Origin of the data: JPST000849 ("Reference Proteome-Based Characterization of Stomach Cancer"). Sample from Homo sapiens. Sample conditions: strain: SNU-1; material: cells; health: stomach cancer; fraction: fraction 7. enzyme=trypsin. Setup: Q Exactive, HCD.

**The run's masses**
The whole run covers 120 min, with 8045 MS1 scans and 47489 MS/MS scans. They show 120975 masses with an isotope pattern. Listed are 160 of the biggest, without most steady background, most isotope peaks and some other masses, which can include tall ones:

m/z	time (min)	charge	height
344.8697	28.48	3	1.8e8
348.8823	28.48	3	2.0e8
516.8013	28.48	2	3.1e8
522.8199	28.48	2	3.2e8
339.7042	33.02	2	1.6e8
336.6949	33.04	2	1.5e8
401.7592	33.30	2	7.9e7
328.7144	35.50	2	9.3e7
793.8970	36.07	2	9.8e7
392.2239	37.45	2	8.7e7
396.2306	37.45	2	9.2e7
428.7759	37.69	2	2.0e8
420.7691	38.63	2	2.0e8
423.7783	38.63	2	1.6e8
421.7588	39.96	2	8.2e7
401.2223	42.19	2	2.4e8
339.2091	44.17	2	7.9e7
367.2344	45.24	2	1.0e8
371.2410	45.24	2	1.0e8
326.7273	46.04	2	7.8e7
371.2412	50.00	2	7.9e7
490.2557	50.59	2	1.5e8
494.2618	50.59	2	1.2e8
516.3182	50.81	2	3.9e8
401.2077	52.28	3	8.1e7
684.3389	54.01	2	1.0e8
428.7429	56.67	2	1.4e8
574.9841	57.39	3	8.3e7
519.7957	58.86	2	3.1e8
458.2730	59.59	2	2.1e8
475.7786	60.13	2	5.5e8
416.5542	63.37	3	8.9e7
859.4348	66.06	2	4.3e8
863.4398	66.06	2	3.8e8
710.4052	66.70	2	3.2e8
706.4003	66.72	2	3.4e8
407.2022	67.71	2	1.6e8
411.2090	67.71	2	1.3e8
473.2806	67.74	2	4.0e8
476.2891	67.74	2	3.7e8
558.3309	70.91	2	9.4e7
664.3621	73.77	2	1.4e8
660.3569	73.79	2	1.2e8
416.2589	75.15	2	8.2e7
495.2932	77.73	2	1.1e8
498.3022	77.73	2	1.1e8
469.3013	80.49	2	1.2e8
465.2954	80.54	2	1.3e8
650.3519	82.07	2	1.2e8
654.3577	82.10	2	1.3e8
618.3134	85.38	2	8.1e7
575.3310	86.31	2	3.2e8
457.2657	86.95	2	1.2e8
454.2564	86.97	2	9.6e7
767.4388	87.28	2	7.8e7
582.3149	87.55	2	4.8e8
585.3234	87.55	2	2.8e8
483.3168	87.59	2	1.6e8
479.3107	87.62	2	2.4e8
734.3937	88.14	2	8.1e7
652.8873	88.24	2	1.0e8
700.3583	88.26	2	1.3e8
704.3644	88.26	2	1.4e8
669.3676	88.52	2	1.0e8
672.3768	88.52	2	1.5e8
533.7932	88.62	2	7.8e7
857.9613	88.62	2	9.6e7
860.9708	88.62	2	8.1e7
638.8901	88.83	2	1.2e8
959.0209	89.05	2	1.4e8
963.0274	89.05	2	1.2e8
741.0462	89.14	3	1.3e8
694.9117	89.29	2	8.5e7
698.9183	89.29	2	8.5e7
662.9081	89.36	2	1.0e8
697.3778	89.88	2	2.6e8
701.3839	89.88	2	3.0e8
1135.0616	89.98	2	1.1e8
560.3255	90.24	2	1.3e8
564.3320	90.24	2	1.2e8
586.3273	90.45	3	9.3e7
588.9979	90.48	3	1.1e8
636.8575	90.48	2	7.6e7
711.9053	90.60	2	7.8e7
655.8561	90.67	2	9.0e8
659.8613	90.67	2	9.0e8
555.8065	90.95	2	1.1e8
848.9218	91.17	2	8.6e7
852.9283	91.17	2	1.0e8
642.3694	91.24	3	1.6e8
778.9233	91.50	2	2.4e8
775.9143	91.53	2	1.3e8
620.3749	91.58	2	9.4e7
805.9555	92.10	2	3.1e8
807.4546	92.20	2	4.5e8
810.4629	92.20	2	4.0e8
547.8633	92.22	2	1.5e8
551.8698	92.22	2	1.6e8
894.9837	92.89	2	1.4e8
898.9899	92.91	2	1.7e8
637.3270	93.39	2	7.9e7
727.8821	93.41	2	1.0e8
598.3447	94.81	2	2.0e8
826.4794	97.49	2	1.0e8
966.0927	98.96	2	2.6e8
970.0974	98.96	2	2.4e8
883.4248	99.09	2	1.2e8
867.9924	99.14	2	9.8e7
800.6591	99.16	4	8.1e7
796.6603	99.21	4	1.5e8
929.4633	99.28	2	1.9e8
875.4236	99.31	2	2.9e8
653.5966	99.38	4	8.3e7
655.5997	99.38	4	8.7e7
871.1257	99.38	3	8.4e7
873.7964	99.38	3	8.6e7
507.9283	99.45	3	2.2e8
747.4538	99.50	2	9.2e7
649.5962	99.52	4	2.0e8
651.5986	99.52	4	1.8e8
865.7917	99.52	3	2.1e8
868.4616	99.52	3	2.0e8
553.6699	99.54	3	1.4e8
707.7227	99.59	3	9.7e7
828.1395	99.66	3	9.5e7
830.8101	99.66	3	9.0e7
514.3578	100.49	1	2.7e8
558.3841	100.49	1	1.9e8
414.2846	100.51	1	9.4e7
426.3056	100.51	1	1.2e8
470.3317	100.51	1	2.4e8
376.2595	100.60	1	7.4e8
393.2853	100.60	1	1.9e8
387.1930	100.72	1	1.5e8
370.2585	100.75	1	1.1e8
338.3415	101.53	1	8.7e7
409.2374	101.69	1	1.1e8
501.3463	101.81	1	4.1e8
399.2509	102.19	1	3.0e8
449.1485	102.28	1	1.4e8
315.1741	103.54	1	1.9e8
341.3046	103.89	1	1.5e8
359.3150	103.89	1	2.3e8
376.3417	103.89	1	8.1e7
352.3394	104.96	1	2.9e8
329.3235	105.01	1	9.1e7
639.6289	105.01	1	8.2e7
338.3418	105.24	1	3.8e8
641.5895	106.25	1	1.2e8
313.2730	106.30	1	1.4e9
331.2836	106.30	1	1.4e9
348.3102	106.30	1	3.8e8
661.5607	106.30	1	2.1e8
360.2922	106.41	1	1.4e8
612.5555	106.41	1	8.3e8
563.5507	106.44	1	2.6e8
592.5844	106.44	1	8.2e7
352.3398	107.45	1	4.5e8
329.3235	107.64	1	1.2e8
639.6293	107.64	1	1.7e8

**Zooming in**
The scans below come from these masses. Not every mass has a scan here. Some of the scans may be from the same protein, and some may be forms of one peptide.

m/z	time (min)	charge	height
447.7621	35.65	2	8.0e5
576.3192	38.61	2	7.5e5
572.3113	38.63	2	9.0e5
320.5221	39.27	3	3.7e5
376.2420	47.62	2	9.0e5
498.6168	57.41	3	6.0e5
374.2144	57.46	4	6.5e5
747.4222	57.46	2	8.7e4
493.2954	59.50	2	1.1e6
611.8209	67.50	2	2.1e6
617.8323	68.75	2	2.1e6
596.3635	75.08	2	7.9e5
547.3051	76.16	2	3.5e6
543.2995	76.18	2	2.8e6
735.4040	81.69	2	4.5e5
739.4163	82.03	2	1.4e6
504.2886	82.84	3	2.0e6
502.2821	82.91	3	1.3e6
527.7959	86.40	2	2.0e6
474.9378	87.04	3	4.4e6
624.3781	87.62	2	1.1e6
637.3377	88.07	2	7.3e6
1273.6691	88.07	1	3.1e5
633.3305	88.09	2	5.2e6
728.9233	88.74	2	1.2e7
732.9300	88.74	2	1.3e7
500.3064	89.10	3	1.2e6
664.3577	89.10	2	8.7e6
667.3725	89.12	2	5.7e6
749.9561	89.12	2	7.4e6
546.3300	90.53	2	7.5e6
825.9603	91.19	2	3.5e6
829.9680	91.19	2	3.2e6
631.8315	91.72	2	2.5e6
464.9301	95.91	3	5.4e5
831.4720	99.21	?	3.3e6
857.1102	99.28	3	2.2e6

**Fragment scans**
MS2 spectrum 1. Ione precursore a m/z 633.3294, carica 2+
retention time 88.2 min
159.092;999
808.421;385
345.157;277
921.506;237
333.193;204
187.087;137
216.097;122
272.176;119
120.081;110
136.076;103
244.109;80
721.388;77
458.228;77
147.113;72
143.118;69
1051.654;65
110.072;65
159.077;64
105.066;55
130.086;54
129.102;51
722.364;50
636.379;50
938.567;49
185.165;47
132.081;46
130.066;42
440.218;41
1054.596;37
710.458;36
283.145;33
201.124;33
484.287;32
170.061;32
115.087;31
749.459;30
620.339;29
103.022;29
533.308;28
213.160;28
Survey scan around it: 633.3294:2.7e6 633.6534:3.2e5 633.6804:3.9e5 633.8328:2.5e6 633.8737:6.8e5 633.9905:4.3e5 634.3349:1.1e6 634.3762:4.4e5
Peak annotations: 147.113 -> y1 | 333.193 -> y2 | 533.308 -> y4 | 620.339 -> y5 | 721.388 -> y6 | 808.421 -> y7 | 921.506 -> y8 | 159.077 -> b2 | 345.157 -> b3 | 129.102 -> y1-H2O | 130.086 -> y1-NH3 | 201.124 -> IS internal | 244.109 -> GW internal | 159.092 -> imm W
Match: TGWISTSSIWK (high, 99%)
From: Isoleucine--tRNA ligase, mitochondrial (IARS2, Q9NSE4)

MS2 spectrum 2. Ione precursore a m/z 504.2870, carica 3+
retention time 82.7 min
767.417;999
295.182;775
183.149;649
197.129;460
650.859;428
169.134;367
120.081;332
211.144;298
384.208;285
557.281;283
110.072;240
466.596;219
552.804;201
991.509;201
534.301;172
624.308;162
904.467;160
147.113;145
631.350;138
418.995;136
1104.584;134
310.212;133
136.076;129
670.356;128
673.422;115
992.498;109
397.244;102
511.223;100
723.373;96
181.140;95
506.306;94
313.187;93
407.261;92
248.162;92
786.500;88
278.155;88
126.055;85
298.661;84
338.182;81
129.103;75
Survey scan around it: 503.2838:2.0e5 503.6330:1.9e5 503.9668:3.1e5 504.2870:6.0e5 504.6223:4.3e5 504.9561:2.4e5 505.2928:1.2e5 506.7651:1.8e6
Peak annotations: 181.140 -> y1 | 295.182 -> y2 | 557.281 -> y4 | 670.356 -> y5 | 767.417 -> y6 | 384.208 -> y6^2+ | 904.467 -> y7 | 991.509 -> y8 | 1104.584 -> y9 | 552.804 -> y9^2+ | 650.859 -> y11^2+ | 466.596 -> y12^3+ | 211.144 -> b2 | 407.261 -> b4 | 278.155 -> y2-NH3 | 183.149 -> a2 | 169.134 -> PV-CO internal | 197.129 -> PV internal | 310.212 -> PVL internal | 338.182 -> LSH internal | 397.244 -> PVLS internal | 534.301 -> PVLSH internal | 110.072 -> imm H | 120.081 -> imm F
Match: LPPVLSHPIFDNR[Label:13C(6)] (high, 99%)
From: Transcription factor p65 (RELA, Q04206)

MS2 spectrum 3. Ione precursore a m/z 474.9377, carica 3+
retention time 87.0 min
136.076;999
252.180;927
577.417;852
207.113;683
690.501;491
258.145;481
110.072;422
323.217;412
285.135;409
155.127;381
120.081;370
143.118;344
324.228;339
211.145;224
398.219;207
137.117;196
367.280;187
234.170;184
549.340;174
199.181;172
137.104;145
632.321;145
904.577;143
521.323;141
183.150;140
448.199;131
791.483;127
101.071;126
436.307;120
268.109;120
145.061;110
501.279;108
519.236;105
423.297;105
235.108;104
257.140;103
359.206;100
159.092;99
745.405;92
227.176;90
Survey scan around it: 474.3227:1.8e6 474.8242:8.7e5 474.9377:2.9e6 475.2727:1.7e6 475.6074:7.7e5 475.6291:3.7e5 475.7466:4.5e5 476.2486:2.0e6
Peak annotations: 155.127 -> y1 | 252.180 -> y2 | 323.217 -> y3 | 791.483 -> y7 | 904.577 -> y8 | 521.323 -> y9^2+ | 235.108 -> b2 | 519.236 -> b4 | 632.321 -> b5 | 745.405 -> b6 | 137.117 -> y1-H2O | 234.170 -> y2-H2O | 207.113 -> a2 | 199.181 -> LL-CO internal | 227.176 -> LL internal | 257.140 -> FH-CO internal | 285.135 -> FH internal | 398.219 -> FHL internal | 448.199 -> YFH internal | 101.071 -> imm Q | 110.072 -> imm H | 120.081 -> imm F | 136.076 -> imm Y
Match: AYFHLLNQIAPK[Label:13C(6)15N(2)] (high, 99%)
From: Plastin-1 (PLS1, Q14651) (or a close relative)

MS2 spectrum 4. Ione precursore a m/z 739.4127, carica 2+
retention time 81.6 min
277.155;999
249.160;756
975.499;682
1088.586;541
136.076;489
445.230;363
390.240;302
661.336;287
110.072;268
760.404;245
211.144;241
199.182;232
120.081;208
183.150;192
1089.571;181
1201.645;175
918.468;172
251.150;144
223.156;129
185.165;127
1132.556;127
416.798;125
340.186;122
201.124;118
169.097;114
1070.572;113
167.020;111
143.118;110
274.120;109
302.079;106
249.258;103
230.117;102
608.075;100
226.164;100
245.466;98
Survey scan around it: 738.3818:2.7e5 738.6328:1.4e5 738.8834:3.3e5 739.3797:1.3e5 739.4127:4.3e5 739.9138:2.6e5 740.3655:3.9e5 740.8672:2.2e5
Peak annotations: 226.164 -> y2 | 661.336 -> y7 | 760.404 -> y8 | 918.468 -> y10 | 975.499 -> y11 | 1088.586 -> y12 | 1201.645 -> y13 | 277.155 -> b2 | 390.240 -> b3 | 1070.572 -> y12-H2O | 249.160 -> a2 | 136.076 -> imm Y
Match: YLILGSAVGGGYTAK[Label:13C(6)15N(2)] (high, 99%)
From: Dynamin-like GTPase OPA1, mitochondrial (OPA1, O60313)

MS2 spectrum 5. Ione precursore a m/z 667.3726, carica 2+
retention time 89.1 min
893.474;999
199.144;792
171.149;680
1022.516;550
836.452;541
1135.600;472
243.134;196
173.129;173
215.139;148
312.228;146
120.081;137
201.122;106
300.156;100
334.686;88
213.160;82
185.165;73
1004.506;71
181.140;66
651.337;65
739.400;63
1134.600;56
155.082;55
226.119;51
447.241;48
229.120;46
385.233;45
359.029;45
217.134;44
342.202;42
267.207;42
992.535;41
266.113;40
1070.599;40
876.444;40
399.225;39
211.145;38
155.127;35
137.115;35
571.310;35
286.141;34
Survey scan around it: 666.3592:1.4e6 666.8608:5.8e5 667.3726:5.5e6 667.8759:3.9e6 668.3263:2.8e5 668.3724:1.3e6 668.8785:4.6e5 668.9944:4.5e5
Peak annotations: 181.140 -> y1 | 385.233 -> y3 | 571.310 -> y4 | 739.400 -> y6 | 836.452 -> y7 | 893.474 -> y8 | 447.241 -> y8^2+ | 1022.516 -> y9 | 1135.600 -> y10 | 199.144 -> b2 | 312.228 -> b3 | 651.337 -> y5-NH3 | 876.444 -> y8-NH3 | 1004.506 -> y9-H2O | 171.149 -> a2 | 155.082 -> GP internal | 185.165 -> VL-CO internal | 213.160 -> VL internal | 215.139 -> LE-CO internal | 226.119 -> GPA internal | 243.134 -> LE internal | 300.156 -> LEG internal | 342.202 -> VLE internal | 399.225 -> VLEG internal | 120.081 -> imm F
Match: VVLEGPAPWGFR[Label:13C(6)] (high, 99%)
From: PDZ and LIM domain protein 7 (PDLIM7, Q9NR12)

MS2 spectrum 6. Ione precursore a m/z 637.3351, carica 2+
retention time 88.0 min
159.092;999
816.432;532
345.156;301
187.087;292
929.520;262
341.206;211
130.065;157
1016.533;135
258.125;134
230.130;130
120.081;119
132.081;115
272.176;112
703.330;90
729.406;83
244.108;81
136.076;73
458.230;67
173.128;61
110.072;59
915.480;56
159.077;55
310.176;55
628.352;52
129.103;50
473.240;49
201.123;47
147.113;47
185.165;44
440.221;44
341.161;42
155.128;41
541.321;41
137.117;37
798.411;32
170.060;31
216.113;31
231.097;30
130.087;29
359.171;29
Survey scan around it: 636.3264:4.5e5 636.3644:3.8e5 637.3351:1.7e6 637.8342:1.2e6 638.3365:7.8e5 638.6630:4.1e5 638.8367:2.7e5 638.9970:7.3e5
Against scan 1, this peptide measures about 8.01 Da heavier. Shared peaks include scan 1's b2 and b3. Moved by the same mass: that scan's y1 to 155.128, y2 to 341.206, y4 to 541.321, y5 to 628.352, y6 to 729.406.
Peak annotations: 155.128 -> y1 | 341.206 -> y2 | 541.321 -> y4 | 628.352 -> y5 | 729.406 -> y6 | 816.432 -> y7 | 929.520 -> y8 | 159.077 -> b2 | 345.156 -> b3 | 137.117 -> y1-H2O | 798.411 -> y7-H2O | 440.221 -> b4-H2O | 173.128 -> IS-CO internal | 201.123 -> IS internal | 216.113 -> GW-CO internal | 244.108 -> GW internal | 159.092 -> imm W
Match: TGWISTSSIWK[Label:13C(6)15N(2)] (high, 99%)
From: Isoleucine--tRNA ligase, mitochondrial (IARS2, Q9NSE4)

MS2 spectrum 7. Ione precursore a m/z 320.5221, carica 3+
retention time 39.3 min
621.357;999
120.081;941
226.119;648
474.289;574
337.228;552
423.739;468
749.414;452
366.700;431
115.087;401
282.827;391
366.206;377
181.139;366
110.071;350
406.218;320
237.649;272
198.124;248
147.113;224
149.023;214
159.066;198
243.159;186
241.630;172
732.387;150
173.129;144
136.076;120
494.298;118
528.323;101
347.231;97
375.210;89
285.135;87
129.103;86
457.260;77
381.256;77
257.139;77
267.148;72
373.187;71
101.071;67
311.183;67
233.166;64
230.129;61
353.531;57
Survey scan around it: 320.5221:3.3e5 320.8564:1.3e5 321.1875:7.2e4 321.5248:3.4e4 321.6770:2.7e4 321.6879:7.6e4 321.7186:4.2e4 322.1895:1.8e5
Peak annotations: 181.139 -> y1 | 337.228 -> y3 | 474.289 -> y4 | 237.649 -> y4^2+ | 621.357 -> y5 | 311.183 -> y5^2+ | 749.414 -> y6 | 375.210 -> y6^2+ | 423.739 -> y7^2+ | 282.827 -> y7^3+ | 457.260 -> y4-NH3 | 732.387 -> y6-NH3 | 366.700 -> y6-NH3^2+ | 198.124 -> PQ-CO internal | 226.119 -> PQ internal | 257.139 -> FH-CO internal | 285.135 -> FH internal | 373.187 -> PQF internal | 101.071 -> imm Q | 110.071 -> imm H | 120.081 -> imm F
Match: LPQFHGVR[Label:13C(6)] (high, 99%)
From: ORM1-like protein 2 (ORMDL2, Q53FV1)

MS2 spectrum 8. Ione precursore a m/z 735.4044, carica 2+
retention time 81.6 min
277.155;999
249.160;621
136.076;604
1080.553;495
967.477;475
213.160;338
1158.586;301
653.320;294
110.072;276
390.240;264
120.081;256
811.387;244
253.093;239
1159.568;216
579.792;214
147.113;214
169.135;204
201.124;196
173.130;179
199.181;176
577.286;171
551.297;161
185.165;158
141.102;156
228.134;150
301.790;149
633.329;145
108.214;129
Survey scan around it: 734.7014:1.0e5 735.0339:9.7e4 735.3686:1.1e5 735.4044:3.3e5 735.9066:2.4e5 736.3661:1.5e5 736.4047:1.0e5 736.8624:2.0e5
Relative to scan 4, this peptide measures about 8.02 Da lighter. Recurring here: that scan's b2 and b3. Moved by the same mass: that scan's y7 to 653.320, y11 to 967.477, y12 to 1080.553.
Peak annotations: 147.113 -> y1 | 653.320 -> y7 | 967.477 -> y11 | 1080.553 -> y12 | 277.155 -> b2 | 390.240 -> b3 | 201.124 -> y2-NH3 | 249.160 -> a2 | 228.134 -> AVG internal | 136.076 -> imm Y
Match: YLILGSAVGGGYTAK (fairly high, 90%)
From: Dynamin-like GTPase OPA1, mitochondrial (OPA1, O60313)

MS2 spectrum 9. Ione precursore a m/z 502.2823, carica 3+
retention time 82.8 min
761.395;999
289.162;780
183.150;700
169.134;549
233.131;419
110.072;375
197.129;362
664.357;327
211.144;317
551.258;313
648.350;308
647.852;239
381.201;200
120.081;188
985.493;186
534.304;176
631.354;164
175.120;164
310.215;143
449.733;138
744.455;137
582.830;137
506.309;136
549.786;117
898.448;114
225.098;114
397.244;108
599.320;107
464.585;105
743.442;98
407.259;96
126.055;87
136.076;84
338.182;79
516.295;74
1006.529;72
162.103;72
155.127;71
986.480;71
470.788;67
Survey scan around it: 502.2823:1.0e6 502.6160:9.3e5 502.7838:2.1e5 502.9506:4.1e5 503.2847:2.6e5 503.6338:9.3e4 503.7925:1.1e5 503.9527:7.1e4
Compared with scan 2, the neutral mass is about 6.01 Da lighter. The peaks in common include that scan's b2 and b4. Shifted by that mass, divided by the ion's charge: scan 2's y1 to 175.120, y2 to 289.162, y4 to 551.258, y6 to 761.395, y6^2+ to 381.201.
Peak annotations: 175.120 -> y1 | 289.162 -> y2 | 551.258 -> y4 | 761.395 -> y6 | 381.201 -> y6^2+ | 898.448 -> y7 | 449.733 -> y7^2+ | 985.493 -> y8 | 549.786 -> y9^2+ | 599.320 -> y10^2+ | 647.852 -> y11^2+ | 464.585 -> y12^3+ | 211.144 -> b2 | 407.259 -> b4 | 183.150 -> a2 | 169.134 -> PV-CO internal | 197.129 -> PV internal | 225.098 -> SH internal | 310.215 -> PVL internal | 338.182 -> LSH internal | 397.244 -> PVLS internal | 534.304 -> PVLSH internal | 631.354 -> PPVLSH internal | 110.072 -> imm H | 120.081 -> imm F | 648.350 -> y11^2+ 13C
Match: LPPVLSHPIFDNR (high, 99%)
From: Transcription factor p65 (RELA, Q04206)

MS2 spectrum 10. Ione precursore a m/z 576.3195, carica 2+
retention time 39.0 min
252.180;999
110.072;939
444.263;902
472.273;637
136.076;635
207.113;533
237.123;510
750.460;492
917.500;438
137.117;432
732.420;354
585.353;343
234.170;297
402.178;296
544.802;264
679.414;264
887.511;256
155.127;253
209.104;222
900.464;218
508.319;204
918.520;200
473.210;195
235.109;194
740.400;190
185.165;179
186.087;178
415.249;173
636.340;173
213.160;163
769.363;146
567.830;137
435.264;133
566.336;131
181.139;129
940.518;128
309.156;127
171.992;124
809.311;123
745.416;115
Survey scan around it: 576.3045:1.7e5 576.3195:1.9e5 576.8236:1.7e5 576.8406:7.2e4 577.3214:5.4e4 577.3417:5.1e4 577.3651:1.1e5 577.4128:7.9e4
Peak annotations: 155.127 -> y1 | 252.180 -> y2 | 566.336 -> y5 | 679.414 -> y6 | 750.460 -> y7 | 887.511 -> y8 | 444.263 -> y8^2+ | 402.178 -> b3 | 473.210 -> b4 | 900.464 -> b8 | 137.117 -> y1-H2O | 234.170 -> y2-H2O | 435.264 -> y8-H2O^2+ | 769.363 -> b7-H2O | 237.123 -> a2 | 209.104 -> HA internal | 110.072 -> imm H | 136.076 -> imm Y
Match: TYHALSNLPK[Label:13C(6)15N(2)] (high, 99%)
From: 26S proteasome non-ATPase regulatory subunit 11 (PSMD11, O00231)

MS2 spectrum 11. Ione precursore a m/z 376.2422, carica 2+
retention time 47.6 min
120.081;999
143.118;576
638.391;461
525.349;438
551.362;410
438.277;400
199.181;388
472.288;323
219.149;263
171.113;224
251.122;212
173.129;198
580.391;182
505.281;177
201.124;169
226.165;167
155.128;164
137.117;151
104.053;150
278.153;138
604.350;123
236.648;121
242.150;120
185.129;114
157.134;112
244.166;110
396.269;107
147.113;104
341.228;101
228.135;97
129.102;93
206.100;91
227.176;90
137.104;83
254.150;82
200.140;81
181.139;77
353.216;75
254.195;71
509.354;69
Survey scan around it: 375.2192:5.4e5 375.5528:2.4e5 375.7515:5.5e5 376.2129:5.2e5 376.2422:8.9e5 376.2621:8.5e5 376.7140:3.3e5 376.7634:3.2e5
Peak annotations: 181.139 -> y1 | 438.277 -> y4 | 551.362 -> y5 | 638.391 -> y6 | 201.124 -> b2 | 353.216 -> b4-H2O | 173.129 -> a2
Match: LSLGLSR[Label:13C(6)] (fairly high, 95%)
From: PDZ and LIM domain protein 7 (PDLIM7, Q9NR12) (or a close relative)

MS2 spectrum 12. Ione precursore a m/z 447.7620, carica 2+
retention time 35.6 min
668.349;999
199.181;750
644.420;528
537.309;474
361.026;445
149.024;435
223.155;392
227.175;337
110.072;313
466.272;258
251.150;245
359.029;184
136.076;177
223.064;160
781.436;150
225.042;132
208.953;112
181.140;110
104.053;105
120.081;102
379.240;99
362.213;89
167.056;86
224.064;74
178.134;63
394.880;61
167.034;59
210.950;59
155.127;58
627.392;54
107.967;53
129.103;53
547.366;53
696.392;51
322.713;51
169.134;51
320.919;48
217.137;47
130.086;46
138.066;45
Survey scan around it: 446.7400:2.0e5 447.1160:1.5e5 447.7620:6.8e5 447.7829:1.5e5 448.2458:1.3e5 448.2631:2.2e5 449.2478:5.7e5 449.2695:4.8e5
Peak annotations: 181.140 -> y1 | 379.240 -> y3 | 466.272 -> y4 | 537.309 -> y5 | 668.349 -> y6 | 781.436 -> y7 | 227.175 -> b2 | 362.213 -> y3-NH3 | 199.181 -> a2 | 104.053 -> imm M
Match: LLMASPTR[Label:13C(6)] (high, 99%)
From: Importin-4 (IPO4, Q8TEX9)

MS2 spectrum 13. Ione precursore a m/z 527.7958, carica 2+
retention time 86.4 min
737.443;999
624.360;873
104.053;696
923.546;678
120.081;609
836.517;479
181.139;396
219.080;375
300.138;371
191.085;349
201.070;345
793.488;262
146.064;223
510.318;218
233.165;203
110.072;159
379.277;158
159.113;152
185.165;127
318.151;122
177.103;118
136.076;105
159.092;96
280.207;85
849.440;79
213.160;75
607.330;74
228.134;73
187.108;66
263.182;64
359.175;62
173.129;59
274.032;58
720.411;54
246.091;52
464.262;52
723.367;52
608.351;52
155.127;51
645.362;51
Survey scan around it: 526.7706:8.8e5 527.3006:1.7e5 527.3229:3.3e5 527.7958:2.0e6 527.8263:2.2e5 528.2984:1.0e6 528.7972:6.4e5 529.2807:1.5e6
Peak annotations: 181.139 -> y1 | 280.207 -> y2 | 379.277 -> y3 | 510.318 -> y4 | 624.360 -> y5 | 737.443 -> y6 | 836.517 -> y7 | 923.546 -> y8 | 219.080 -> b2 | 318.151 -> b3 | 263.182 -> y2-NH3 | 607.330 -> y5-NH3 | 201.070 -> b2-H2O | 300.138 -> b3-H2O | 191.085 -> a2 | 159.113 -> SV-CO internal | 185.165 -> VL-CO internal | 187.108 -> SV internal | 213.160 -> VL internal | 228.134 -> LN internal | 246.091 -> NM internal | 359.175 -> LNM internal | 104.053 -> imm M
Match: MSVLNMVVR[Label:13C(6)] (high, 99%)
From: Pre-rRNA-processing protein TSR1 homolog (TSR1, Q2NL82)

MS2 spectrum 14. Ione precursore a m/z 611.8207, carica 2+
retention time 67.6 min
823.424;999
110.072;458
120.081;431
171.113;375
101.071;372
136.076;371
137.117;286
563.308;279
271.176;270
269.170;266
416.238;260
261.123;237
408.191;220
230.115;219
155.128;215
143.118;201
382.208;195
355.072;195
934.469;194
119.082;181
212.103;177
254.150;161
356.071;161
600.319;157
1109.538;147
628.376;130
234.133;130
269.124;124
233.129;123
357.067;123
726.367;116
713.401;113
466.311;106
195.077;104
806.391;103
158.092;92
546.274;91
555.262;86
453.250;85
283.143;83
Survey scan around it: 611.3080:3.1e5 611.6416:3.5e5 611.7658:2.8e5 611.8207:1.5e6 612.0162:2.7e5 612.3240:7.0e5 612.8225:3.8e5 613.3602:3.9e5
Peak annotations: 155.128 -> y1 | 269.170 -> y2 | 416.238 -> y3 | 563.308 -> y4 | 726.367 -> y5 | 823.424 -> y6 | 1109.538 -> y9 | 171.113 -> b2 | 137.117 -> y1-H2O | 546.274 -> y4-NH3 | 806.391 -> y6-NH3 | 254.150 -> b3-H2O | 382.208 -> b4-H2O | 143.118 -> a2 | 212.103 -> TQ-H2O internal | 230.115 -> TQ internal | 233.129 -> PY-CO internal | 261.123 -> PY internal | 408.191 -> PYF internal | 555.262 -> PYFF internal | 101.071 -> imm Q | 120.081 -> imm F | 136.076 -> imm Y
Match: LGTQPYFFNK[Label:13C(6)15N(2)] (high, 99%)
From: Metaxin-2 (MTX2, O75431)

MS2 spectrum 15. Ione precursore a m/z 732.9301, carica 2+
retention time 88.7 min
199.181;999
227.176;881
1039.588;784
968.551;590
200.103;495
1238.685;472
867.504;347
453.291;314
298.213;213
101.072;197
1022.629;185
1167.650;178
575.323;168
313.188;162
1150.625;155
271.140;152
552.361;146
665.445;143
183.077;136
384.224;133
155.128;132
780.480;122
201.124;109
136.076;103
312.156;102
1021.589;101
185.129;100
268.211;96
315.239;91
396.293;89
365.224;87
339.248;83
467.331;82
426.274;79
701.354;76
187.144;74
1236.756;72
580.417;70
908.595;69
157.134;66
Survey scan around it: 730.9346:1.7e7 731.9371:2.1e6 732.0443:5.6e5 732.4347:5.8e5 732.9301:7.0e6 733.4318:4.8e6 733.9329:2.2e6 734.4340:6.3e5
Peak annotations: 155.128 -> y1 | 268.211 -> y2 | 339.248 -> y3 | 453.291 -> y4 | 552.361 -> y5 | 665.445 -> y6 | 867.504 -> y8 | 968.551 -> y9 | 1039.588 -> y10 | 1167.650 -> y11 | 1238.685 -> y12 | 227.176 -> b2 | 298.213 -> b3 | 426.274 -> b4 | 1150.625 -> y11-NH3 | 575.323 -> y11-H2O^2+ | 199.181 -> a2 | 157.134 -> LA-CO internal | 185.129 -> LA internal | 200.103 -> AQ internal | 271.140 -> AQA internal | 313.188 -> LAQ internal | 384.224 -> LAQA internal | 101.072 -> imm Q
Match: ILAQATSDLVNAIK[Label:13C(6)15N(2)] (high, 99%)
From: Talin-1 (TLN1, Q9Y490)

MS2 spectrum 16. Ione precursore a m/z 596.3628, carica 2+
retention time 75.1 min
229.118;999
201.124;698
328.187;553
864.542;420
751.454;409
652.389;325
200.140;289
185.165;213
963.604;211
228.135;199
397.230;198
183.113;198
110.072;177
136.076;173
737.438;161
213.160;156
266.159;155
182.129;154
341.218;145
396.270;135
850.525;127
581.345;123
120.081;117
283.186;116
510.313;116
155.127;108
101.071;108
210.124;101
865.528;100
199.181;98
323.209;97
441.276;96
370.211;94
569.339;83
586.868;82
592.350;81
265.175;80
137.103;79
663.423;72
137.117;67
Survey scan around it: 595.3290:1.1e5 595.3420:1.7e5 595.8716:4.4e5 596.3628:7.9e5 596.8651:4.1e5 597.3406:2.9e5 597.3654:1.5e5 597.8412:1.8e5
Peak annotations: 155.127 -> y1 | 283.186 -> y2 | 396.270 -> y3 | 510.313 -> y4 | 581.345 -> y5 | 652.389 -> y6 | 751.454 -> y7 | 864.542 -> y8 | 963.604 -> y9 | 229.118 -> b2 | 328.187 -> b3 | 441.276 -> b4 | 137.117 -> y1-H2O | 265.175 -> y2-H2O | 266.159 -> y2-NH3 | 201.124 -> a2 | 185.165 -> LV-CO internal | 200.140 -> NL-CO internal | 213.160 -> LV internal | 228.135 -> NL internal | 370.211 -> AANL internal | 101.071 -> imm Q
Match: DLVIVAANLQK[Label:13C(6)15N(2)] (high, 99%)
From: Serine/threonine-protein kinase OSR1 (OXSR1, O95747)

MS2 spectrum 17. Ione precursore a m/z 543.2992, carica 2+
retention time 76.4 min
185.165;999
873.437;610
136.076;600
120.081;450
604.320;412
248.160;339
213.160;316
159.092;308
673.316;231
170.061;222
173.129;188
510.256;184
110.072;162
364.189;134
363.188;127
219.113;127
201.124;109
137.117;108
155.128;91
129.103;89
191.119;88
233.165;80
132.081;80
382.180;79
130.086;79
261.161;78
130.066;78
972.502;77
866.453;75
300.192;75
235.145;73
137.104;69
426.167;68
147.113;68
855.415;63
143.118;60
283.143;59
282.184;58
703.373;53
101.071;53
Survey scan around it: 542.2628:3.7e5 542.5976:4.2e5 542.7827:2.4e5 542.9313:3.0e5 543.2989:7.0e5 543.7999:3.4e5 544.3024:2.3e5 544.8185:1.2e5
Peak annotations: 147.113 -> y1 | 248.160 -> y2 | 363.188 -> y3 | 510.256 -> y4 | 673.316 -> y5 | 873.437 -> y7 | 972.502 -> y8 | 213.160 -> b2 | 300.192 -> b3 | 129.103 -> y1-H2O | 130.086 -> y1-NH3 | 282.184 -> b3-H2O | 185.165 -> a2 | 173.129 -> SL-CO internal | 201.124 -> SL internal | 364.189 -> SLY internal | 426.167 -> YFD internal | 120.081 -> imm F | 136.076 -> imm Y
Match: LVSLYFDTK (high, 99%)
From: 26S proteasome non-ATPase regulatory subunit 11 (PSMD11, O00231)

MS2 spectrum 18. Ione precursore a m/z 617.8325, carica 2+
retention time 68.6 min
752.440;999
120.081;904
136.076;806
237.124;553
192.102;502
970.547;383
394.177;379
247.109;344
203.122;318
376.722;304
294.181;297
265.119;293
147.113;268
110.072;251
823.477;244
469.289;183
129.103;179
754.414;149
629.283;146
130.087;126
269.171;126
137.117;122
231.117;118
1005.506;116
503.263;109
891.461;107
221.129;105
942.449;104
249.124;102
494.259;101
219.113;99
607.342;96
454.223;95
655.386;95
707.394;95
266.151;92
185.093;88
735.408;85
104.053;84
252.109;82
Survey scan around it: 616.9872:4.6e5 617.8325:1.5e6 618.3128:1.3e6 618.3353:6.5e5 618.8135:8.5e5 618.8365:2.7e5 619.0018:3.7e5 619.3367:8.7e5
Peak annotations: 269.171 -> y2 | 469.289 -> y4 | 655.386 -> y6 | 752.440 -> y7 | 376.722 -> y7^2+ | 823.477 -> y8 | 970.547 -> y9 | 265.119 -> b2 | 137.117 -> y1-H2O | 735.408 -> y7-NH3 | 247.109 -> b2-H2O | 394.177 -> b3-H2O | 237.124 -> a2 | 185.093 -> PS internal | 219.113 -> FA internal | 221.129 -> TF-CO internal | 249.124 -> TF internal | 120.081 -> imm F | 136.076 -> imm Y
Match: YTFAPSVSLNK[Label:13C(6)15N(2)] (high, 99%)
From: PDZ and LIM domain protein 7 (PDLIM7, Q9NR12)

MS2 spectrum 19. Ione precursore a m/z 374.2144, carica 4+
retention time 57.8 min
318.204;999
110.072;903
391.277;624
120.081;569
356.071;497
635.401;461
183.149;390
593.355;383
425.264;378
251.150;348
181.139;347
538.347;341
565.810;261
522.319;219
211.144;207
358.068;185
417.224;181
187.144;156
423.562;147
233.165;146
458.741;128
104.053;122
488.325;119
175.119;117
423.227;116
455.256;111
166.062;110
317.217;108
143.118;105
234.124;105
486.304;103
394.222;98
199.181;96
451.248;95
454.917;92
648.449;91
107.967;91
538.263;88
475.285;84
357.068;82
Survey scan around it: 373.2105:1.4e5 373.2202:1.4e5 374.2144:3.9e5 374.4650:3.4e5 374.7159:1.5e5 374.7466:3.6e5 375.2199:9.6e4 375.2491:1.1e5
Peak annotations: 181.139 -> y1 | 391.277 -> y3 | 522.319 -> y4 | 593.355 -> y5 | 394.222 -> y7^2+ | 458.741 -> y8^2+ | 565.810 -> y10^2+ | 423.227 -> y11^3+ | 451.248 -> b8^2+ | 199.181 -> a2 | 104.053 -> imm M | 110.072 -> imm H | 423.562 -> y11^3+ 13C
Match: LLHTLEGHAMPIR[Label:13C(6)] (high, 99%)
From: Superkiller complex protein 8 (SKIC8, Q9GZS3)

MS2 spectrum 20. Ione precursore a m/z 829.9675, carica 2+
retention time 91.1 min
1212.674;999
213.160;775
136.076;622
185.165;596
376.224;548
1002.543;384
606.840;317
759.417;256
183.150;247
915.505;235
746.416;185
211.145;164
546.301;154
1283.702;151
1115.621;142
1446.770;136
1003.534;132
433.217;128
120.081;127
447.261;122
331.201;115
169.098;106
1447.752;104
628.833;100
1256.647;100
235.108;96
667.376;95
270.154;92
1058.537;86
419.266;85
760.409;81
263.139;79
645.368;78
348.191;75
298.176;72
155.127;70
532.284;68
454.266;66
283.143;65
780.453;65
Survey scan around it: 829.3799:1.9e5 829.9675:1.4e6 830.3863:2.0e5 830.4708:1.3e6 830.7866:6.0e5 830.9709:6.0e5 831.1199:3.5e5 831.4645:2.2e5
Peak annotations: 155.127 -> y1 | 270.154 -> y2 | 433.217 -> y3 | 546.301 -> y4 | 645.368 -> y5 | 759.417 -> y7 | 915.505 -> y9 | 1002.543 -> y10 | 1115.621 -> y11 | 1212.674 -> y12 | 606.840 -> y12^2+ | 1283.702 -> y13 | 1446.770 -> y14 | 213.160 -> b2 | 376.224 -> b3 | 447.261 -> b4 | 185.165 -> a2 | 419.266 -> a4 | 169.098 -> AP internal | 183.150 -> PL-CO internal | 211.145 -> PL internal | 235.108 -> YA internal | 263.139 -> VY internal | 298.176 -> PLS internal | 454.266 -> PLSGV internal | 136.076 -> imm Y
Match: LVYAPLSGVGGVLYDK[Label:13C(6)15N(2)] (high, 99%)
From: Ribosome biogenesis protein BMS1 homolog (BMS1, Q14692)

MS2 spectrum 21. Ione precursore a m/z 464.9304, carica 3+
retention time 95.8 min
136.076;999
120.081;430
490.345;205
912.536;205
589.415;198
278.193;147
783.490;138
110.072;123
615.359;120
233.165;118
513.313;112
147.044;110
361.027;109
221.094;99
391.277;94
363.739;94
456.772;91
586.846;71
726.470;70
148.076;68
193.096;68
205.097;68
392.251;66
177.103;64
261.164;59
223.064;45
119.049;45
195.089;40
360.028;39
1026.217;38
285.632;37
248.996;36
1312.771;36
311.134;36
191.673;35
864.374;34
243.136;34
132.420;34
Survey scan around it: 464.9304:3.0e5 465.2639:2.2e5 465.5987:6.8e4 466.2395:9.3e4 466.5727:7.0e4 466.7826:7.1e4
Peak annotations: 278.193 -> y2 | 391.277 -> y3 | 490.345 -> y4 | 589.415 -> y5 | 726.470 -> y6 | 363.739 -> y6^2+ | 783.490 -> y7 | 392.251 -> y7^2+ | 912.536 -> y8 | 456.772 -> y8^2+ | 513.313 -> y9^2+ | 586.846 -> y10^2+ | 615.359 -> y11^2+ | 221.094 -> b2 | 261.164 -> y2-NH3 | 193.096 -> a2 | 177.103 -> GF-CO internal | 195.089 -> GH internal | 205.097 -> GF internal | 243.136 -> IE internal | 110.072 -> imm H | 120.081 -> imm F | 136.076 -> imm Y
Match: YGFIEGHVVIPR[Label:13C(6)] (high, 99%)
From: CD44 antigen (CD44, P16070)

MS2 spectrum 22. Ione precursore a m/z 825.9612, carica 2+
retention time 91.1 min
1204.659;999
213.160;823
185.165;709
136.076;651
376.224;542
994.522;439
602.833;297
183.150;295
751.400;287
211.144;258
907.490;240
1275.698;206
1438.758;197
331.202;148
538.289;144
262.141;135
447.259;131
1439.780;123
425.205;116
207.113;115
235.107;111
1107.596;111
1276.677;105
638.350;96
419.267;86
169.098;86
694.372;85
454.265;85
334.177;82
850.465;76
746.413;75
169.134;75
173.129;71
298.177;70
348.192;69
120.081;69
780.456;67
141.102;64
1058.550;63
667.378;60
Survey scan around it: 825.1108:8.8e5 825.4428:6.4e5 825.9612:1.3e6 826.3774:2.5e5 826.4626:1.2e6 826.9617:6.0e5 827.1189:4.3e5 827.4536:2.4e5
Against scan 20, this peptide measures about 8.01 Da lighter. Shared peaks include that scan's b2, b3 and b4. Moved by the same mass: that scan's y2 to 262.141, y3 to 425.205, y4 to 538.289, y7 to 751.400, y9 to 907.490.
Peak annotations: 262.141 -> y2 | 425.205 -> y3 | 538.289 -> y4 | 694.372 -> y6 | 751.400 -> y7 | 850.465 -> y8 | 907.490 -> y9 | 994.522 -> y10 | 1107.596 -> y11 | 1204.659 -> y12 | 602.833 -> y12^2+ | 1275.698 -> y13 | 638.350 -> y13^2+ | 1438.758 -> y14 | 213.160 -> b2 | 376.224 -> b3 | 447.259 -> b4 | 185.165 -> a2 | 419.267 -> a4 | 141.102 -> AP-CO internal | 169.098 -> AP internal | 183.150 -> PL-CO internal | 207.113 -> YA-CO internal | 211.144 -> PL internal | 235.107 -> YA internal | 298.177 -> PLS internal | 334.177 -> VYA internal | 454.265 -> PLSGV internal | 136.076 -> imm Y
Match: LVYAPLSGVGGVLYDK (high, 99%)
From: Ribosome biogenesis protein BMS1 homolog (BMS1, Q14692)

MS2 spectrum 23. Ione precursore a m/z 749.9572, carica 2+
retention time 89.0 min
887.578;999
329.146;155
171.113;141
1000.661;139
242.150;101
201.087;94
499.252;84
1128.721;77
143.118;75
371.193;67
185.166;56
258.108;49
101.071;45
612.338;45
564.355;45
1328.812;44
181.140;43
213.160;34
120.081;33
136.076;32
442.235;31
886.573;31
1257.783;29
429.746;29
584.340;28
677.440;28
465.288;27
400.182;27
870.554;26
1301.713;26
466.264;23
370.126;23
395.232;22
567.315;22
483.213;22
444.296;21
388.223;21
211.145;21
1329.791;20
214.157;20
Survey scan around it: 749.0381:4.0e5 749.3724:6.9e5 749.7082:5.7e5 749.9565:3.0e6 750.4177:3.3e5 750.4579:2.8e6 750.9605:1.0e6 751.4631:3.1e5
Peak annotations: 181.140 -> y1 | 465.288 -> y4 | 564.355 -> y5 | 677.440 -> y6 | 887.578 -> y8 | 444.296 -> y8^2+ | 1000.661 -> y9 | 1128.721 -> y10 | 1328.812 -> y12 | 171.113 -> b2 | 242.150 -> b3 | 371.193 -> b4 | 499.252 -> b5 | 612.338 -> b6 | 870.554 -> y8-NH3 | 143.118 -> a2 | 214.157 -> a3 | 584.340 -> a6 | 185.166 -> LV-CO internal | 201.087 -> AE internal | 211.145 -> IP internal | 213.160 -> LV internal | 258.108 -> EQ internal | 329.146 -> AEQ internal | 101.071 -> imm Q
Match: AVAEQIPLLVQGVR[Label:13C(6)] (high, 99%)
From: Talin-1 (TLN1, Q9Y490)

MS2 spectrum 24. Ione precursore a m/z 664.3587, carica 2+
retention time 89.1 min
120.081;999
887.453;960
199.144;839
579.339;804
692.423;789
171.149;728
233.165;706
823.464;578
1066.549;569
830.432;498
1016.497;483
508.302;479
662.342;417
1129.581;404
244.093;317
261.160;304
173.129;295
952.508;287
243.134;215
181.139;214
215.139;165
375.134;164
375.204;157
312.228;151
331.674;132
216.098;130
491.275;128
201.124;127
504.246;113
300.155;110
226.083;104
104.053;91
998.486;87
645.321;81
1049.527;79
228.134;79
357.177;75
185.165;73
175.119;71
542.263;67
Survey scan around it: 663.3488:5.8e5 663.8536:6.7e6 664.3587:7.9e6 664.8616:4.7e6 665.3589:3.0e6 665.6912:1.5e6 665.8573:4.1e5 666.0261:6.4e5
Relative to scan 5, this peptide measures about 6.03 Da lighter. The peaks in common include that scan's b2 and b3. Moved by the same mass: scan 5's y7 to 830.432, y8 to 887.453, y9 to 1016.497, y10 to 1129.581.
Peak annotations: 175.119 -> y1 | 662.342 -> y5 | 830.432 -> y7 | 887.453 -> y8 | 1016.497 -> y9 | 1129.581 -> y10 | 199.144 -> b2 | 312.228 -> b3 | 645.321 -> y5-NH3 | 998.486 -> y9-H2O | 171.149 -> a2 | 215.139 -> LE-CO internal | 243.134 -> LE internal | 300.155 -> LEG internal | 120.081 -> imm F
Match: VVLEGPAPWGFR (fairly high, 90%)
From: PDZ and LIM domain protein 7 (PDLIM7, Q9NR12)

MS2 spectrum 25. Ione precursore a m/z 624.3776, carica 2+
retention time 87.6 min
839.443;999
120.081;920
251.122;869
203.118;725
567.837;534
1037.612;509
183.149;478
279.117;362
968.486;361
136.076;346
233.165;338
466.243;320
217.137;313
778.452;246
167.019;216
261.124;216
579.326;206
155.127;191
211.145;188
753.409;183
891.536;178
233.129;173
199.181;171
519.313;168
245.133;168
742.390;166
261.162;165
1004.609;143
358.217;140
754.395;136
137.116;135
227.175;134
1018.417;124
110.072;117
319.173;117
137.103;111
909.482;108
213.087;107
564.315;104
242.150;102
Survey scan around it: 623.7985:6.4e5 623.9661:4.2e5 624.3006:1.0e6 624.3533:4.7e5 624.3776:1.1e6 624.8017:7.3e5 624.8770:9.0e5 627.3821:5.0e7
Peak annotations: 155.127 -> y1 | 1037.612 -> y9 | 519.313 -> y9^2+ | 567.837 -> y10^2+ | 211.145 -> b2 | 137.116 -> y1-H2O | 183.149 -> a2 | 120.081 -> imm F
Match: LPPEFSPVIIK[Label:13C(6)15N(2)] (low, 40%)
From: Constitutive coactivator of PPAR-gamma-like protein 1 (FAM120A, Q9NZB2), if the peptide is right

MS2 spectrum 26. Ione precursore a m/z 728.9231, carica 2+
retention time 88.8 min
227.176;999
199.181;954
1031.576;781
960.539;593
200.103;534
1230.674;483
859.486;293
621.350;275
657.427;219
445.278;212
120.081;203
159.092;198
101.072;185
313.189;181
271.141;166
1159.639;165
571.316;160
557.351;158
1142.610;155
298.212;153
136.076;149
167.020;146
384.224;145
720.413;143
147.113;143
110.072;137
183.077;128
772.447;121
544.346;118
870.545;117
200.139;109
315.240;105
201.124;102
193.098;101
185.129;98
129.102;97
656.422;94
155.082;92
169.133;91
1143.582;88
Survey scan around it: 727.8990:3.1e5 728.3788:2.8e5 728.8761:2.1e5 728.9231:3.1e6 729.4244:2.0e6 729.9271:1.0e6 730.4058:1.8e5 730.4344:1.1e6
Relative to scan 15, the neutral mass is about 8.01 Da lighter. The peaks in common include that scan's b2 and b3. Shifted by that mass: that scan's y1 to 147.113, y4 to 445.278, y5 to 544.346, y6 to 657.427, y8 to 859.486.
Peak annotations: 147.113 -> y1 | 445.278 -> y4 | 544.346 -> y5 | 657.427 -> y6 | 859.486 -> y8 | 960.539 -> y9 | 1031.576 -> y10 | 1159.639 -> y11 | 1230.674 -> y12 | 227.176 -> b2 | 298.212 -> b3 | 129.102 -> y1-H2O | 1142.610 -> y11-NH3 | 571.316 -> y11-H2O^2+ | 199.181 -> a2 | 720.413 -> parent-NH3^2+ | 185.129 -> LA internal | 200.103 -> AQ internal | 271.141 -> AQA internal | 313.189 -> LAQ internal | 384.224 -> LAQA internal | 101.072 -> imm Q
Match: ILAQATSDLVNAIK (high, 99%)
From: Talin-1 (TLN1, Q9Y490)

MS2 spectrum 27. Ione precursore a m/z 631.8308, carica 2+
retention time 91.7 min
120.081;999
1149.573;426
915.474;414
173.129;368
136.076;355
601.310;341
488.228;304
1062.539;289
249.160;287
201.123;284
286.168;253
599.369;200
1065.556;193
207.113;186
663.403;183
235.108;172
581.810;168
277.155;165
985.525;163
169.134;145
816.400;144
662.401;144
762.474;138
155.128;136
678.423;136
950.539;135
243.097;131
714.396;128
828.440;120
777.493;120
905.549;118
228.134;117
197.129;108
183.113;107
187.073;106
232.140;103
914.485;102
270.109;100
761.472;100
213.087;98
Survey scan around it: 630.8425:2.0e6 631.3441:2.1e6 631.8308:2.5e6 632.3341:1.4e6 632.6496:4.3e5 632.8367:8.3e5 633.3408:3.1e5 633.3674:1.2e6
Peak annotations: 155.128 -> y1 | 286.168 -> y2 | 488.228 -> y4 | 601.310 -> y5 | 714.396 -> y6 | 828.440 -> y7 | 915.474 -> y8 | 1062.539 -> y9 | 1149.573 -> y10 | 201.123 -> b2 | 183.113 -> b2-H2O | 173.129 -> a2 | 207.113 -> SF-CO internal | 228.134 -> NI internal | 235.108 -> SF internal | 120.081 -> imm F
Match: ISFSNIISDMK[Label:13C(6)15N(2)] (high, 99%)
From: Small ribosomal subunit protein mS31 (MRPS31, Q92665)

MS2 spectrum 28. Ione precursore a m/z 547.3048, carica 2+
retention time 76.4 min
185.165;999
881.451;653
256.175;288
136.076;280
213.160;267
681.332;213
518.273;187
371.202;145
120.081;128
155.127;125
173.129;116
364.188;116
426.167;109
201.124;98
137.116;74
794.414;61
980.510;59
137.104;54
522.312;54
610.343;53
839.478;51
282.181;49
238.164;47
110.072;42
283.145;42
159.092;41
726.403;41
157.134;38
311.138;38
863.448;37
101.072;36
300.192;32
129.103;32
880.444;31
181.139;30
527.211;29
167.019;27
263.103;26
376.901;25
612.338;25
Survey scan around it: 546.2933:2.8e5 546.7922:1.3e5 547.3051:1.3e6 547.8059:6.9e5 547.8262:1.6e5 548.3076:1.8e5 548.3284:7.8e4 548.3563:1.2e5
Relative to scan 17, the neutral mass is about 8.01 Da heavier. Recurring here: scan 17's b2 and b3. Shifted by that mass: that scan's y1 to 155.127, y2 to 256.175, y3 to 371.202, y4 to 518.273, y5 to 681.332.
Peak annotations: 155.127 -> y1 | 256.175 -> y2 | 371.202 -> y3 | 518.273 -> y4 | 681.332 -> y5 | 794.414 -> y6 | 881.451 -> y7 | 213.160 -> b2 | 300.192 -> b3 | 137.116 -> y1-H2O | 238.164 -> y2-H2O | 863.448 -> y7-H2O | 282.181 -> b3-H2O | 185.165 -> a2 | 173.129 -> SL-CO internal | 201.124 -> SL internal | 263.103 -> FD internal | 283.145 -> YF-CO internal | 311.138 -> YF internal | 364.188 -> SLY internal | 426.167 -> YFD internal | 527.211 -> YFDT internal | 120.081 -> imm F | 136.076 -> imm Y
Match: LVSLYFDTK[Label:13C(6)15N(2)] (high, 99%)
From: 26S proteasome non-ATPase regulatory subunit 11 (PSMD11, O00231)

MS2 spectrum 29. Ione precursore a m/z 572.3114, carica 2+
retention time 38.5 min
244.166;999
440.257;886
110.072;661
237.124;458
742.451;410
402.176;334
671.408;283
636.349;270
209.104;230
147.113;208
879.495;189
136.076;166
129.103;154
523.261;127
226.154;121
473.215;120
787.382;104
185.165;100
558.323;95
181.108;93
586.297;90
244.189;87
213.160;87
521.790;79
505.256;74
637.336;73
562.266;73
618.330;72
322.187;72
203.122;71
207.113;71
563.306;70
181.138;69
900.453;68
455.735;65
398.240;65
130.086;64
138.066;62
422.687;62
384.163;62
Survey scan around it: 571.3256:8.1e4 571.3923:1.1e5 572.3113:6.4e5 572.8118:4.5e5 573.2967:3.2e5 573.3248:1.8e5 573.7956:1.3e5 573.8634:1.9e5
Relative to scan 10, the neutral mass is about 8.02 Da lighter. Recurring here: that scan's b3, b4 and b8. Moved by the same mass: scan 10's y1 to 147.113, y2 to 244.166, y5 to 558.323, y6 to 671.408, y7 to 742.451.
Peak annotations: 147.113 -> y1 | 244.166 -> y2 | 558.323 -> y5 | 671.408 -> y6 | 742.451 -> y7 | 879.495 -> y8 | 440.257 -> y8^2+ | 521.790 -> y9^2+ | 402.176 -> b3 | 473.215 -> b4 | 586.297 -> b5 | 787.382 -> b7 | 900.453 -> b8 | 129.103 -> y1-H2O | 130.086 -> y1-NH3 | 226.154 -> y2-H2O | 384.163 -> b3-H2O | 237.124 -> a2 | 563.306 -> parent-H2O^2+ | 181.108 -> HA-CO internal | 209.104 -> HA internal | 322.187 -> HAL internal | 110.072 -> imm H | 136.076 -> imm Y
Match: TYHALSNLPK (high, 99%)
From: 26S proteasome non-ATPase regulatory subunit 11 (PSMD11, O00231)

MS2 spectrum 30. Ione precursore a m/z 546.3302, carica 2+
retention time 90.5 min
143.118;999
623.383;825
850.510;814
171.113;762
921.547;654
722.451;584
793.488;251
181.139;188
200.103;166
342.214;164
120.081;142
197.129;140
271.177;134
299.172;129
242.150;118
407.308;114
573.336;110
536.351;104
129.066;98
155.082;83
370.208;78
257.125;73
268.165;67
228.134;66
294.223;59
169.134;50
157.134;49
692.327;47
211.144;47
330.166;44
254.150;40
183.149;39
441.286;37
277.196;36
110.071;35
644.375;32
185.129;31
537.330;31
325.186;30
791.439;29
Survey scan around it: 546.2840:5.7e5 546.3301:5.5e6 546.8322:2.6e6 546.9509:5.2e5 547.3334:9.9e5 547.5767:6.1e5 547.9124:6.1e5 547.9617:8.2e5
Peak annotations: 181.139 -> y1 | 294.223 -> y2 | 407.308 -> y3 | 536.351 -> y4 | 623.383 -> y5 | 722.451 -> y6 | 793.488 -> y7 | 850.510 -> y8 | 921.547 -> y9 | 171.113 -> b2 | 242.150 -> b3 | 299.172 -> b4 | 370.208 -> b5 | 277.196 -> y2-NH3 | 143.118 -> a2 | 271.177 -> a4 | 342.214 -> a5 | 537.330 -> parent-H2O^2+ | 129.066 -> AG internal | 157.134 -> LA-CO internal | 185.129 -> LA internal | 200.103 -> AGA internal | 228.134 -> GAV internal | 330.166 -> SEL internal
Match: GLAGAVSELLR[Label:13C(6)] (high, 99%)
From: Talin-1 (TLN1, Q9Y490)

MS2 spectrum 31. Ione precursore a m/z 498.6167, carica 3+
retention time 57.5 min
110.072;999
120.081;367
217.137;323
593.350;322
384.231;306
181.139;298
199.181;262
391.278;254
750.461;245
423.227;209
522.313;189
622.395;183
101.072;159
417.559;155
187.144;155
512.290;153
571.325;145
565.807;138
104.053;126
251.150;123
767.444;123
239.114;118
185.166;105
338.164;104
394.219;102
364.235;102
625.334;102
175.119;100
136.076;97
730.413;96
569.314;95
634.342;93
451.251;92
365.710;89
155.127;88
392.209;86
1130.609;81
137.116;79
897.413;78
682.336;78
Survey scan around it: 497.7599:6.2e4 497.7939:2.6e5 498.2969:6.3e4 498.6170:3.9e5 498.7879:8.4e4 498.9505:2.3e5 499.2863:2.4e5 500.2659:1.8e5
The same neutral mass as scan 19, at another charge and at about the same time. The peaks in common include that scan's b8^2+, y1, y3, y4, y5, y7^2+, y10^2+ and y11^3+.
Peak annotations: 181.139 -> y1 | 391.278 -> y3 | 522.313 -> y4 | 593.350 -> y5 | 730.413 -> y6 | 365.710 -> y6^2+ | 394.219 -> y7^2+ | 1130.609 -> y10 | 565.807 -> y10^2+ | 634.342 -> y11^2+ | 423.227 -> y11^3+ | 364.235 -> b3 | 451.251 -> b8^2+ | 625.334 -> y11-H2O^2+ | 199.181 -> a2 | 239.114 -> HT internal | 251.150 -> LH internal | 104.053 -> imm M | 110.072 -> imm H
Match: LLHTLEGHAMPIR[Label:13C(6)] (high, 99%)
From: Superkiller complex protein 8 (SKIC8, Q9GZS3)

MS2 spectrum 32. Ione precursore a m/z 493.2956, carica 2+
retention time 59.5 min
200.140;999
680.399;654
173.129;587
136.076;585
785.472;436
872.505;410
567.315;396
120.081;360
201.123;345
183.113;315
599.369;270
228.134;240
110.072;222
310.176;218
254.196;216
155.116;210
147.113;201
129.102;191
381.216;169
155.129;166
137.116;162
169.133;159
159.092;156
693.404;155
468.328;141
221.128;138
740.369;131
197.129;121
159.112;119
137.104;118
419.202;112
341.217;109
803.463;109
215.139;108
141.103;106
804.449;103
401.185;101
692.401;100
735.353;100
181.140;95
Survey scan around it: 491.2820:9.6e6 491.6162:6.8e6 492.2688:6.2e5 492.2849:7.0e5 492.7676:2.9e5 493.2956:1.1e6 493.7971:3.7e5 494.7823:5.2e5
Peak annotations: 155.129 -> y1 | 254.196 -> y2 | 468.328 -> y4 | 599.369 -> y5 | 785.472 -> y7 | 872.505 -> y8 | 201.123 -> b2 | 137.116 -> y1-H2O | 183.113 -> b2-H2O | 173.129 -> a2
Match: LSSVMTIVK[Label:13C(6)15N(2)] (high, 99%)
From: rRNA methyltransferase 3, mitochondrial (MRM3, Q9HC36)

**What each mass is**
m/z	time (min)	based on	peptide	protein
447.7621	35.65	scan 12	LLMASPTR[Label:13C(6)]	IPO4
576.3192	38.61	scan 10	TYHALSNLPK[Label:13C(6)15N(2)]	PSMD11
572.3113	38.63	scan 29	TYHALSNLPK	PSMD11
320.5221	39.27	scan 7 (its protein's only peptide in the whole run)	LPQFHGVR[Label:13C(6)]	ORMDL2 (rests on one peptide)
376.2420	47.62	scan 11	LSLGLSR[Label:13C(6)]	PDLIM7 (or a close relative)
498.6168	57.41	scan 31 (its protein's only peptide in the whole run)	LLHTLEGHAMPIR[Label:13C(6)]	SKIC8 (rests on one peptide)
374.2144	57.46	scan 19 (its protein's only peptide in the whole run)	LLHTLEGHAMPIR[Label:13C(6)]	SKIC8 (rests on one peptide)
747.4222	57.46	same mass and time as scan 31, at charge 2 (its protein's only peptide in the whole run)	LLHTLEGHAMPIR[Label:13C(6)]	SKIC8 (rests on one peptide)
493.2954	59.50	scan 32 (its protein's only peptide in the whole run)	LSSVMTIVK[Label:13C(6)15N(2)]	MRM3 (rests on one peptide)
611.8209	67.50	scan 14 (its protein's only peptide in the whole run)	LGTQPYFFNK[Label:13C(6)15N(2)]	MTX2 (rests on one peptide)
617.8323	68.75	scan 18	YTFAPSVSLNK[Label:13C(6)15N(2)]	PDLIM7
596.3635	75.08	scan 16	DLVIVAANLQK[Label:13C(6)15N(2)]	OXSR1
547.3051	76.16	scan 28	LVSLYFDTK[Label:13C(6)15N(2)]	PSMD11
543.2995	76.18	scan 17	LVSLYFDTK	PSMD11
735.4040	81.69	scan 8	YLILGSAVGGGYTAK	OPA1
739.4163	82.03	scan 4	YLILGSAVGGGYTAK[Label:13C(6)15N(2)]	OPA1
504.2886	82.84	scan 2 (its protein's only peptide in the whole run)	LPPVLSHPIFDNR[Label:13C(6)]	RELA (rests on one peptide)
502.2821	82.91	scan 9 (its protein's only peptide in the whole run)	LPPVLSHPIFDNR	RELA (rests on one peptide)
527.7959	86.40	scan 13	MSVLNMVVR[Label:13C(6)]	TSR1
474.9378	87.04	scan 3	AYFHLLNQIAPK[Label:13C(6)15N(2)]	PLS1 (or a close relative)
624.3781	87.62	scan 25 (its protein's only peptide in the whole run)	LPPEFSPVIIK[Label:13C(6)15N(2)] (only a guess)	FAM120A, if the peptide is right (rests on one peptide)
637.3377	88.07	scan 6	TGWISTSSIWK[Label:13C(6)15N(2)]	IARS2
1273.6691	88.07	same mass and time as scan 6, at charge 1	TGWISTSSIWK[Label:13C(6)15N(2)]	IARS2
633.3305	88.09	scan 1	TGWISTSSIWK	IARS2
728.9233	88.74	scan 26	ILAQATSDLVNAIK	TLN1
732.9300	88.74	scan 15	ILAQATSDLVNAIK[Label:13C(6)15N(2)]	TLN1
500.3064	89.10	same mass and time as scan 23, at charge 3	AVAEQIPLLVQGVR[Label:13C(6)]	TLN1
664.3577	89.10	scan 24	VVLEGPAPWGFR	PDLIM7
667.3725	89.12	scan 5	VVLEGPAPWGFR[Label:13C(6)]	PDLIM7
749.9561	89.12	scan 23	AVAEQIPLLVQGVR[Label:13C(6)]	TLN1
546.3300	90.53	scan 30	GLAGAVSELLR[Label:13C(6)]	TLN1
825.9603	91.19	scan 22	LVYAPLSGVGGVLYDK	BMS1
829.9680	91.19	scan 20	LVYAPLSGVGGVLYDK[Label:13C(6)15N(2)]	BMS1
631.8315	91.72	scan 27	ISFSNIISDMK[Label:13C(6)15N(2)]	MRPS31
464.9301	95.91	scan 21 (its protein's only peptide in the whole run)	YGFIEGHVVIPR[Label:13C(6)]	CD44 (rests on one peptide)
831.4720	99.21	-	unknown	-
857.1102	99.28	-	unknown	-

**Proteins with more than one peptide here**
- Scans 5, 11, 18 and 24: 3 peptides of PDZ and LIM domain protein 7 (PDLIM7, Q9NR12). These scans cover residues 6-17, 77-83 and 104-114 of its 457 residues. 1 of the peptides could also come from a close relative.
- Scans 10, 17, 28 and 29: 2 peptides of 26S proteasome non-ATPase regulatory subunit 11 (PSMD11, O00231). These scans cover residues 133-141 and 176-185 of its 422 residues.
- Scans 15, 23, 26 and 30: 3 peptides of Talin-1 (TLN1, Q9Y490). These scans cover residues 614-624, 828-841 and 958-971 of its 2541 residues.